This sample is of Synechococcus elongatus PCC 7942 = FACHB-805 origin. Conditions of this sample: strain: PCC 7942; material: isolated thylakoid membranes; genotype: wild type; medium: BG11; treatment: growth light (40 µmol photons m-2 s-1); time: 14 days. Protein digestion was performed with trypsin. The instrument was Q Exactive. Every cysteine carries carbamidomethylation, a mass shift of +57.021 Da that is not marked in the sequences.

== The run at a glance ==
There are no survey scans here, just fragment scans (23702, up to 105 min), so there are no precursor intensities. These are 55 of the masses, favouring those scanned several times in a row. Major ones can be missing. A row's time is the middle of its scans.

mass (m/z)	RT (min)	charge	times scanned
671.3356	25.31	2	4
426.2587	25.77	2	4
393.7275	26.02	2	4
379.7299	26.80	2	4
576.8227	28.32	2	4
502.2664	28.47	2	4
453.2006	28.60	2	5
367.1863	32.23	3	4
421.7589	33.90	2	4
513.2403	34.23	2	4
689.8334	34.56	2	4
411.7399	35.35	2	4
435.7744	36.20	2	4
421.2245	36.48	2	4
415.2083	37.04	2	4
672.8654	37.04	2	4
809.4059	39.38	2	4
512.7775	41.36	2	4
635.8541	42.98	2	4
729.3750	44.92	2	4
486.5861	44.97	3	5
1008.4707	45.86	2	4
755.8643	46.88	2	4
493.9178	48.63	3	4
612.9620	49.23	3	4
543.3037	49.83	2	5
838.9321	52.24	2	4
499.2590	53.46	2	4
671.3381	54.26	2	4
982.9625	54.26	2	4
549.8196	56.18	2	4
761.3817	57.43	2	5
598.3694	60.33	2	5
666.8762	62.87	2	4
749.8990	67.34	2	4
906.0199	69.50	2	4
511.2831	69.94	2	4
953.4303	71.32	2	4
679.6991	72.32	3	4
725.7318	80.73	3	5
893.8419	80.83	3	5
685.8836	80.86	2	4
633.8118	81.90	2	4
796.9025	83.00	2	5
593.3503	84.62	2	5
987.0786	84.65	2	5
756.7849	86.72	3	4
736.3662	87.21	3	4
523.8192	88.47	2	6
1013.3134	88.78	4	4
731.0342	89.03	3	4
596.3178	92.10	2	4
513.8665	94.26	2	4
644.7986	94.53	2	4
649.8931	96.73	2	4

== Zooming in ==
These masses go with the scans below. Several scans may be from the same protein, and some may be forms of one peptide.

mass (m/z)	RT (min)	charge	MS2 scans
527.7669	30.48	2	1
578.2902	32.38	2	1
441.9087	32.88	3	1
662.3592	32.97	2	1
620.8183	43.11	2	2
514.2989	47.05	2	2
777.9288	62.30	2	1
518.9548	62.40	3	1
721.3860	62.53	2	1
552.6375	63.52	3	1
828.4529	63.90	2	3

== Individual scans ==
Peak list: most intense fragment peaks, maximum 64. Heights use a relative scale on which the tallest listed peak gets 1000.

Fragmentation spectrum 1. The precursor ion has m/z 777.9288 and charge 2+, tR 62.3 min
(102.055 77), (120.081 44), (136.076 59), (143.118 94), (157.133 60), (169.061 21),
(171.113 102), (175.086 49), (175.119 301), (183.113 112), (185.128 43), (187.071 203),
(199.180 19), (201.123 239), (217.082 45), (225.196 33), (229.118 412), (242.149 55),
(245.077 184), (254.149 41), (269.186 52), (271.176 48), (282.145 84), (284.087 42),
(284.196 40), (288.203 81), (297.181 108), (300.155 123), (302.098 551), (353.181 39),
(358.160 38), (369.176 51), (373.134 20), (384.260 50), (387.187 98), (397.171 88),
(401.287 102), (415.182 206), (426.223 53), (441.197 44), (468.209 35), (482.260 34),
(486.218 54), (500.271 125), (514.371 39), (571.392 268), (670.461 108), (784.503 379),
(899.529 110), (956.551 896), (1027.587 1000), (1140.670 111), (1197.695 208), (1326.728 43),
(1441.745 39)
Matched peaks: immonium E (102.055) | internal-GL-28 (143.118) | internal-LA-28 (157.133) | internal-EG-18 (169.061) | internal-GL (171.113) | y1 (175.119) | internal-LA (185.128) | internal-EG (187.071) | a2 (201.123) | internal-DE-28 (217.082) | b2 (229.118) | internal-GLA (242.149) | internal-DE (245.077) | y2-17 (271.176) | internal-EGL-18 (282.145) | internal-DEG-18 (284.087) | internal-GLL (284.196) | y2 (288.203) | internal-EGL (300.155) | internal-DEG (302.098) | b3 (358.160) | y3-17 (384.260) | a4 (387.187) | b4-18 (397.171) | y3 (401.287) | b4 (415.182) | y4 (514.371) | y5 (571.392) | y6 (670.461) | y7 (784.503) | y8 (899.529) | y9 (956.551) | y10 (1027.587) | y11 (1140.670) | y12 (1197.695) | y13 (1326.728)
Candidate sequences:
- LDEGLAGDNVGLLLR | 99%
Source protein: Elongation factor Tu (tuf, P33171)

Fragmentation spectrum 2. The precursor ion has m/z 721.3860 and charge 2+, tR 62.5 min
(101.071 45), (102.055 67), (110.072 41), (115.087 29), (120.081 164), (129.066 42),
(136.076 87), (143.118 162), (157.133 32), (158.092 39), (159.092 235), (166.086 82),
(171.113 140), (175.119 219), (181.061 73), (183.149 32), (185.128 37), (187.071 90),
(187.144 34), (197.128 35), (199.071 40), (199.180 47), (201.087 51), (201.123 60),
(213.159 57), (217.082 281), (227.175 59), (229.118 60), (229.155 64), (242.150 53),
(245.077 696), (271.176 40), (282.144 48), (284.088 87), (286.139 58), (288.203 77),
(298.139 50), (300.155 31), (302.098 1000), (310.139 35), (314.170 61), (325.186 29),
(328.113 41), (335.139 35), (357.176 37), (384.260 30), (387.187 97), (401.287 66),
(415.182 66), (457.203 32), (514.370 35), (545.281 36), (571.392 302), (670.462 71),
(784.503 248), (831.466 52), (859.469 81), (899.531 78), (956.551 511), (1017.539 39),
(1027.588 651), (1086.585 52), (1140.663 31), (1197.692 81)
Against scan 1, this peptide measures about 113.09 Da lighter. Recurring here: scan 1's y5, y6, y7, y8, y9, y10, y11 and y12. Moved by the same mass: that scan's b3 to 245.077 (b2 here), b4 to 302.098 (b3 here).
Matched peaks: internal-AG-28 (101.071) | immonium E (102.055) | internal-AG (129.066) | internal-GL-28 (143.118) | internal-LA-28 (157.133) | y1-17 (158.092) | internal-GL (171.113) | y1 (175.119) | internal-LA (185.128) | internal-EG (187.071) | internal-LL-28 (199.180) | a2 (217.082) | internal-LL (227.175) | internal-GLA (242.150) | b2 (245.077) | y2-17 (271.176) | internal-EGL-18 (282.144) | b3-18 (284.088) | y2 (288.203) | internal-EGL (300.155) | b3 (302.098) | internal-LAGD (357.176) | y3-17 (384.260) | a4 (387.187) | y3 (401.287) | b4 (415.182) | y4 (514.370) | y5 (571.392) | y6 (670.462) | y7 (784.503) | y8 (899.531) | y9 (956.551) | y10 (1027.588) | y11 (1140.663) | y12 (1197.692)
Candidate sequences:
- DEGLAGDNVGLLLR | 99%
Source protein: Elongation factor Tu (tuf, P33171)

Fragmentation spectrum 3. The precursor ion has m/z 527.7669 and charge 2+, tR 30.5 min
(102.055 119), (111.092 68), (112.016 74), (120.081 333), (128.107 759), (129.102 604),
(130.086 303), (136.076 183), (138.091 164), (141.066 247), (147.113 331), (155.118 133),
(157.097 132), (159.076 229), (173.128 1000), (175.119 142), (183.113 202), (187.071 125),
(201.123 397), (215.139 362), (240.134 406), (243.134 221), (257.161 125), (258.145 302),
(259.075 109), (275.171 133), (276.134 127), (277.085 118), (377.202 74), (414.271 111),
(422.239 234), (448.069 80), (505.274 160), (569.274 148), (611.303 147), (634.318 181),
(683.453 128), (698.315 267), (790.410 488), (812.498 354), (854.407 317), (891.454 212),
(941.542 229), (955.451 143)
Matched peaks: immonium E (102.055) | immonium F (120.081) | y1-18 (129.102) | y1-17 (130.086) | internal-TG-18 (141.066) | y1 (147.113) | internal-GV (157.097) | internal-TG (159.076) | a2 (173.128) | b2-18 (183.113) | b2 (201.123) | b3-18 (240.134) | y2-18 (257.161) | b3 (258.145) | internal-EM[+15.9949]-18 (259.075) | y2 (275.171) | internal-FQ (276.134) | internal-EM[+15.9949] (277.085) | y3 (422.239) | y4-64 (505.274) | y4 (569.274) | y5-64 (634.318) | y5 (698.315) | y7-64 (790.410) | y7 (854.407) | y8-64 (891.454) | y8 (955.451)
Candidate sequences:
- VTGVEM[+15.9949]FQK | 99%
Source protein: Elongation factor Tu (tuf, P33171)

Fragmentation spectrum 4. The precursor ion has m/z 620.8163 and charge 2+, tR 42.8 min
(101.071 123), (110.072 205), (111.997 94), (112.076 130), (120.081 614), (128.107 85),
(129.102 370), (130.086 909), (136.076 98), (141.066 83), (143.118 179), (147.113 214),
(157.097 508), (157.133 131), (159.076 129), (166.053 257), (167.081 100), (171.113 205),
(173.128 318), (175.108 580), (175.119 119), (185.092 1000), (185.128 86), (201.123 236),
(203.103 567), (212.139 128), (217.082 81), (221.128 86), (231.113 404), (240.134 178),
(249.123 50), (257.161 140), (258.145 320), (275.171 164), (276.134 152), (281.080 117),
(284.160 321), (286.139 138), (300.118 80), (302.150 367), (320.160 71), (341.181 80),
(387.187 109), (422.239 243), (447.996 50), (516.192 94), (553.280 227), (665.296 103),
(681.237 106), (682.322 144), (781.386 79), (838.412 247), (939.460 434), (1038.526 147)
Against scan 3, this peptide measures about 186.10 Da heavier. Shared peaks include scan 3's y1, y2 and y3.
Matched peaks: immonium Q (101.071) | immonium F (120.081) | y1-18 (129.102) | y1-17 (130.086) | internal-TG-18 (141.066) | y1 (147.113) | internal-GV (157.097) | internal-TG (159.076) | internal-TV-28 (173.128) | a2 (175.108) | b2-18 (185.092) | internal-TV (201.123) | b2 (203.103) | y2-18 (257.161) | y2-17 (258.145) | y2 (275.171) | internal-FQ (276.134) | b3-18 (284.160) | internal-GVE (286.139) | internal-TGVE (387.187) | y3 (422.239) | y4 (553.280) | y5-17 (665.296) | y5 (682.322) | y6 (781.386) | y7 (838.412) | y8 (939.460) | y9 (1038.526)
Candidate sequences:
- TTVTGVEMFQK | 99%
Source protein: Elongation factor Tu (tuf, P33171)

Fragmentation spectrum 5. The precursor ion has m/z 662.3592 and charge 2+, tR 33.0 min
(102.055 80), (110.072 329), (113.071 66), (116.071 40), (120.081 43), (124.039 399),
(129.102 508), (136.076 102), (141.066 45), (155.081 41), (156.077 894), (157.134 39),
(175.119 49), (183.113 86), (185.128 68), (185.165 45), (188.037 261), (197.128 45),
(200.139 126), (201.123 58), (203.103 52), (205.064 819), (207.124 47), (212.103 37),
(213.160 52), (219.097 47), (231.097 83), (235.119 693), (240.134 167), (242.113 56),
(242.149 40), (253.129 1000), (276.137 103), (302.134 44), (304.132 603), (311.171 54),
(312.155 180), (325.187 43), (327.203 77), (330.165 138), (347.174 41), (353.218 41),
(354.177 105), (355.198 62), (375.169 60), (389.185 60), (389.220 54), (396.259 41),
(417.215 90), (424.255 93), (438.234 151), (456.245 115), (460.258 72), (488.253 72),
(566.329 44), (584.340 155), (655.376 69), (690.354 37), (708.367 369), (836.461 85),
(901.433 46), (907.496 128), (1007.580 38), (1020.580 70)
Matched peaks: immonium H (110.072) | b2-64 (141.066) | internal-PG (155.081) | y1 (156.077) | internal-LA-28 (157.134) | internal-SI-18 (183.113) | internal-LA (185.128) | internal-VL-28 (185.165) | internal-AK (200.139) | internal-SI (201.123) | b2 (205.064) | internal-VL (213.160) | y2-18 (235.119) | b3-64 (240.134) | internal-PGS (242.113) | y2 (253.129) | a3 (276.137) | b3 (304.132) | b4-64 (353.218) | y3 (354.177) | internal-PGSI (355.198) | a4 (389.220) | b4 (417.215) | b5-64 (424.255) | internal-PGSIT (456.245) | a5 (460.258) | b5 (488.253) | y7-18 (690.354) | y7 (708.367) | y8 (836.461) | y9 (907.496) | y10 (1020.580)
Candidate sequences:
- GM[+15.9949]VLAKPGSITPH | 99%
Source protein: Elongation factor Tu (tuf, P33171)

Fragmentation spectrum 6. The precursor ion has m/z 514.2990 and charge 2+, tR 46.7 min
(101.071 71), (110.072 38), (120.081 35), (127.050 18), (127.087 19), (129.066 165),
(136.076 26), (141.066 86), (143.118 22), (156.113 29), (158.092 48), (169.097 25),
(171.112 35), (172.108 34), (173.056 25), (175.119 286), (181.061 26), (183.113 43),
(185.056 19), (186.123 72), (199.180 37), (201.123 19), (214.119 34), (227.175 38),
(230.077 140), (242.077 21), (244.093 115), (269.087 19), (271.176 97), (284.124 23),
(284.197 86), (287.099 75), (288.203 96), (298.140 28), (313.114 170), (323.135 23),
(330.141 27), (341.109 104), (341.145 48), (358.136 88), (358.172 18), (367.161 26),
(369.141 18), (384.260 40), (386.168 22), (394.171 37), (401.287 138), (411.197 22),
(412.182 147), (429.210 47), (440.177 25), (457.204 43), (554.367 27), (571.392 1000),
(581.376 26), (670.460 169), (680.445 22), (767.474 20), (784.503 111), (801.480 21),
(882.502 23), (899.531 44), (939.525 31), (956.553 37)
Compared with scan 2, this peptide measures about 414.17 Da lighter. The peaks in common include scan 2's y1, y2, y3, y5, y6, y7, y8 and y9.
Matched peaks: a2 (101.071) | b2 (129.066) | internal-GL-28 (143.118) | y1-17 (158.092) | internal-GL (171.112) | internal-GD (173.056) | y1 (175.119) | internal-NV-28 (186.123) | internal-LL-28 (199.180) | internal-NV (214.119) | internal-LL (227.175) | internal-DN (230.077) | b3 (244.093) | y2-17 (271.176) | internal-GLL (284.197) | internal-GDN (287.099) | y2 (288.203) | a4 (330.141) | b4-17 (341.109) | b4 (358.136) | y3-17 (384.260) | internal-GDNV (386.168) | y3 (401.287) | a5 (429.210) | b5-17 (440.177) | b5 (457.204) | y5-17 (554.367) | y5 (571.392) | y6 (670.460) | y7-17 (767.474) | y7 (784.503) | y8-17 (882.502) | y8 (899.531) | y9-17 (939.525) | y9 (956.553)
Candidate sequences:
- AGDNVGLLLR | 99%
Source protein: Elongation factor Tu (tuf, P33171)

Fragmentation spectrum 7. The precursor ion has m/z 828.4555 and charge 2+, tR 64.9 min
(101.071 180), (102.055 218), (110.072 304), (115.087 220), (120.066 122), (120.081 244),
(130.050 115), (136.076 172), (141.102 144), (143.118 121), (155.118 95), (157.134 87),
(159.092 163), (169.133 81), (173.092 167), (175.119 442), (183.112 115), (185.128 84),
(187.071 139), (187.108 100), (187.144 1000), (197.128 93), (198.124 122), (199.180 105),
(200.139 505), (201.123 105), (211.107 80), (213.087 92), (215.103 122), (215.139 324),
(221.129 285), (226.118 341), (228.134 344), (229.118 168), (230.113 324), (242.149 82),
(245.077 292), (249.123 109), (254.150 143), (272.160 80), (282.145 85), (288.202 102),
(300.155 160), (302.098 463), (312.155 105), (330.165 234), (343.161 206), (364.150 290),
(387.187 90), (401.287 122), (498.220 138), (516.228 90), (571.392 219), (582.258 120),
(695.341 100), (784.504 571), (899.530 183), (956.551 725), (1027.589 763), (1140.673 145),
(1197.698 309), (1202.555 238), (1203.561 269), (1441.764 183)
Compared with scan 1, the neutral mass is about 101.05 Da heavier. Shared peaks include that scan's y3, y5, y7, y8, y9, y10, y11 and y12. Shifted by that mass: scan 1's b2 to 330.165 (b3 here), b4 to 516.228 (b5 here).
Matched peaks: immonium E (102.055) | internal-LA-28 (157.134) | y1 (175.119) | internal-LA (185.128) | internal-EG (187.071) | a2 (187.144) | b2-18 (197.128) | internal-LD-28 (201.123) | b2 (215.139) | internal-LD (229.118) | internal-GLA (242.149) | internal-DE (245.077) | internal-EGL-18 (282.145) | y2 (288.202) | internal-EGL (300.155) | internal-DEG (302.098) | b3-18 (312.155) | b3 (330.165) | y3 (401.287) | b5-18 (498.220) | b5 (516.228) | y5 (571.392) | y7 (784.504) | y8 (899.530) | y9 (956.551) | y10 (1027.589) | y11 (1140.673) | y12 (1197.698) | y14 (1441.764)
Candidate sequences:
- TLDEGLAGDNVGLLLR | 99%
Source protein: Elongation factor Tu (tuf, P33171)

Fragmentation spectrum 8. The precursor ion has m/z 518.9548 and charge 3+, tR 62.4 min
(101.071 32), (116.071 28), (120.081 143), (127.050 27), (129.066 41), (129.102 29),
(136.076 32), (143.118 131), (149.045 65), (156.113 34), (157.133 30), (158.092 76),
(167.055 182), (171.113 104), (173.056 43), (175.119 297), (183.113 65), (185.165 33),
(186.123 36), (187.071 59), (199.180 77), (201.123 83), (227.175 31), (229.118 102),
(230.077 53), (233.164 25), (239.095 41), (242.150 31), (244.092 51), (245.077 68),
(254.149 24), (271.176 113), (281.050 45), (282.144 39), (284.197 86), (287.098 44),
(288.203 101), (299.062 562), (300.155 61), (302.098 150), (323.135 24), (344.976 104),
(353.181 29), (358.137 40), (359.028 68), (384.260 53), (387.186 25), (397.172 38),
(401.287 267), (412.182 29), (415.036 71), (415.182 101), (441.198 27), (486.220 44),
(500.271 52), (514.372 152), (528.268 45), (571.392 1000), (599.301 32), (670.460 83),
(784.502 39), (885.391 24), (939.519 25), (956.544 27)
Same neutral mass as scan 1, at another charge and at about the same time. Recurring here: that scan's y1, y2, y3, y4, y5, y6, y7 and y9.
Matched peaks: internal-AG-28 (101.071) | internal-AG (129.066) | internal-GL-28 (143.118) | y1-17 (158.092) | internal-GL (171.113) | internal-GD (173.056) | y1 (175.119) | internal-EG (187.071) | internal-LL-28 (199.180) | a2 (201.123) | internal-LL (227.175) | b2 (229.118) | internal-DN (230.077) | internal-GLA (242.150) | internal-AGD (244.092) | internal-DE (245.077) | y2-17 (271.176) | internal-EGL-18 (282.144) | internal-GLL (284.197) | internal-GDN (287.098) | y2 (288.203) | internal-EGL (300.155) | internal-DEG (302.098) | internal-AGDN (358.137) | y3-17 (384.260) | a4 (387.186) | b4-18 (397.172) | y3 (401.287) | b4 (415.182) | a5 (500.271) | y4 (514.372) | b5 (528.268) | y5 (571.392) | b6 (599.301) | y6 (670.460) | y7 (784.502) | b9 (885.391) | y9-17 (939.519) | y9 (956.544)
Candidate sequences:
- LDEGLAGDNVGLLLR | 99%
Source protein: Elongation factor Tu (tuf, P33171)

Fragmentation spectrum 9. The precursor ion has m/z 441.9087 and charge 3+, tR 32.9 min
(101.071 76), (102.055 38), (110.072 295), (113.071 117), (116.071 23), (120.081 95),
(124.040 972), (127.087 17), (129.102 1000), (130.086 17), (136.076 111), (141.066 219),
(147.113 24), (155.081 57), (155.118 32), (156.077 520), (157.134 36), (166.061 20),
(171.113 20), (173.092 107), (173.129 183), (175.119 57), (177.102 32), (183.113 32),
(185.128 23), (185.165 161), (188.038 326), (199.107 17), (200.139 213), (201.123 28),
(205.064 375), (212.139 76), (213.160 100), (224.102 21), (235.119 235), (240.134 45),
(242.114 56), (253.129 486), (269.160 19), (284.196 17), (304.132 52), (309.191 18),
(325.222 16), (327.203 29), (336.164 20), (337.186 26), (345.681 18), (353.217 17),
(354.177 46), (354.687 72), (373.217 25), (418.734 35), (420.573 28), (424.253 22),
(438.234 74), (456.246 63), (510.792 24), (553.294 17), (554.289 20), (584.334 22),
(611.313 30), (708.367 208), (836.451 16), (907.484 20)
Same neutral mass as scan 5, in a different charge state and at about the same time. Recurring here: scan 5's b2, b3, y1, y2, y3, y7 and y8.
Matched peaks: immonium H (110.072) | b2-64 (141.066) | y1 (156.077) | b2 (205.064) | internal-PGS-18 (224.102) | y2-18 (235.119) | b3-64 (240.134) | internal-PGS (242.114) | y2 (253.129) | internal-VLA (284.196) | b3 (304.132) | y3-18 (336.164) | y7-18^2 (345.681) | b4-64 (353.217) | y3 (354.177) | y7^2 (354.687) | y8^2 (418.734) | precursor-64^3 (420.573) | b5-64 (424.253) | internal-PGSIT (456.246) | y10^2 (510.792) | internal-PGSITP (553.294) | y5 (554.289) | y6 (611.313) | y7 (708.367) | y8 (836.451)
Candidate sequences:
- GM[+15.9949]VLAKPGSITPH | 99%
Source protein: Elongation factor Tu (tuf, P33171)

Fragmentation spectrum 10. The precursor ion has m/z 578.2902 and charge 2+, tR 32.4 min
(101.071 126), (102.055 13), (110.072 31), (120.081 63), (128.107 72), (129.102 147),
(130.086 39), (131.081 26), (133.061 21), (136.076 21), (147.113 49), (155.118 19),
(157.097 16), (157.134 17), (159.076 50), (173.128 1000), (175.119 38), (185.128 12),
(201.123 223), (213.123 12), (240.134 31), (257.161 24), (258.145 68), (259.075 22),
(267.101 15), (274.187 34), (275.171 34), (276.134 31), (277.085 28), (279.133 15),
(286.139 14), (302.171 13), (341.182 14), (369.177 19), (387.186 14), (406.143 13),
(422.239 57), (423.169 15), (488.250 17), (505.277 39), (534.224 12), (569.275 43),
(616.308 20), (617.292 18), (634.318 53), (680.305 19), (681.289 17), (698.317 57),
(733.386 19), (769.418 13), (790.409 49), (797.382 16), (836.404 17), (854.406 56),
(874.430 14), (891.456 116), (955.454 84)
Compared with scan 3, the neutral mass is about 101.05 Da heavier. Shared peaks include scan 3's y1, y2, y3, y4, y5, y7 and y8. Moved by the same mass: scan 3's b2 to 302.171 (b3 here).
Matched peaks: immonium Q (101.071) | immonium E (102.055) | immonium F (120.081) | y1-18 (129.102) | y1-17 (130.086) | internal-TG-28 (131.081) | y1 (147.113) | internal-GV (157.097) | internal-TG (159.076) | a2 (173.128) | b2 (201.123) | y2-18 (257.161) | y2-17 (258.145) | internal-EM[+15.9949]-18 (259.075) | y2 (275.171) | internal-FQ (276.134) | internal-EM[+15.9949] (277.085) | internal-GVE (286.139) | b3 (302.171) | b4-18 (341.182) | internal-TGVE (387.186) | y3 (422.239) | internal-M[+15.9949]FQ (423.169) | y4-64 (505.277) | y4 (569.275) | y5-64 (634.318) | y5-18 (680.305) | y5-17 (681.289) | y5 (698.317) | y6-64 (733.386) | y7-64 (790.409) | y6 (797.382) | y7-18 (836.404) | y7 (854.406) | y8-64 (891.456) | y8 (955.454)
Candidate sequences:
- TVTGVEM[+15.9949]FQK | 99%
Source protein: Elongation factor Tu (tuf, P33171)

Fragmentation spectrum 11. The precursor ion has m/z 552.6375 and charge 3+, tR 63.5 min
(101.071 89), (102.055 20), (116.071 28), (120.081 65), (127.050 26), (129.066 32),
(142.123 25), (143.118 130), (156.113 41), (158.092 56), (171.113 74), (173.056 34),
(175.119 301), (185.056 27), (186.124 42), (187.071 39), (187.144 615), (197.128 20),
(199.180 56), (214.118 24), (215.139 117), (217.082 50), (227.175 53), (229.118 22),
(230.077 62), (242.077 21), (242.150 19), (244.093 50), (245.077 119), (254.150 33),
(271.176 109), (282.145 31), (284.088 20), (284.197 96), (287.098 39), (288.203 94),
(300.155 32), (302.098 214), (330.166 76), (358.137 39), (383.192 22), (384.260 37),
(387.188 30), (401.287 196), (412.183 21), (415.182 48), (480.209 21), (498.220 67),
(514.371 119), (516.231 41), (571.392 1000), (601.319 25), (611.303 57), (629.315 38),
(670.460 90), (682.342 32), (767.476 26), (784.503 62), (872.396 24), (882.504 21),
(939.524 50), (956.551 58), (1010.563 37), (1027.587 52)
The same neutral mass as scan 7, at another charge. Shared peaks include scan 7's b5, y1, y2, y3, y5, y7, y9 and y10.
Matched peaks: internal-AG-28 (101.071) | immonium E (102.055) | internal-AG (129.066) | internal-GL-28 (143.118) | y1-17 (158.092) | internal-GL (171.113) | internal-GD (173.056) | y1 (175.119) | internal-NV-28 (186.124) | internal-EG (187.071) | a2 (187.144) | b2-18 (197.128) | internal-LL-28 (199.180) | internal-NV (214.118) | b2 (215.139) | internal-DE-28 (217.082) | internal-LL (227.175) | internal-LD (229.118) | internal-DN (230.077) | internal-GLA (242.150) | internal-AGD (244.093) | internal-DE (245.077) | y2-17 (271.176) | internal-EGL-18 (282.145) | internal-DEG-18 (284.088) | internal-GLL (284.197) | internal-GDN (287.098) | y2 (288.203) | internal-EGL (300.155) | internal-DEG (302.098) | b3 (330.166) | internal-AGDN (358.137) | y3-17 (384.260) | y3 (401.287) | internal-LDEG (415.182) | b5-18 (498.220) | y4 (514.371) | b5 (516.231) | y5 (571.392) | a6 (601.319) | b6-18 (611.303) | b6 (629.315) | y6 (670.460) | b7-18 (682.342) | y7-17 (767.476) | y7 (784.503) | b9 (872.396) | y8-17 (882.504) | y9-17 (939.524) | y9 (956.551) | y10-17 (1010.563) | y10 (1027.587)
Candidate sequences:
- TLDEGLAGDNVGLLLR | 99%
Source protein: Elongation factor Tu (tuf, P33171)

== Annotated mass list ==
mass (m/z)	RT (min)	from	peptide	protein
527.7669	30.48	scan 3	VTGVEM[+15.9949]FQK	tuf
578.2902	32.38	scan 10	TVTGVEM[+15.9949]FQK	tuf
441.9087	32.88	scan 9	GM[+15.9949]VLAKPGSITPH	tuf
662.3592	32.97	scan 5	GM[+15.9949]VLAKPGSITPH	tuf
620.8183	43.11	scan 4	TTVTGVEMFQK	tuf
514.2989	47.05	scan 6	AGDNVGLLLR	tuf
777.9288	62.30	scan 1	LDEGLAGDNVGLLLR	tuf
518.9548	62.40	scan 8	LDEGLAGDNVGLLLR	tuf
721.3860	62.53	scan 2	DEGLAGDNVGLLLR	tuf
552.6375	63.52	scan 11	TLDEGLAGDNVGLLLR	tuf
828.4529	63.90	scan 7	TLDEGLAGDNVGLLLR	tuf

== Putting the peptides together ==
- Scans 1, 2, 3, 4, 5, 6, 7, 8, 9, 10 and 11: 8 peptides of Elongation factor Tu (tuf, P33171). These scans cover residues 264-290 and 300-312 of its 409 residues.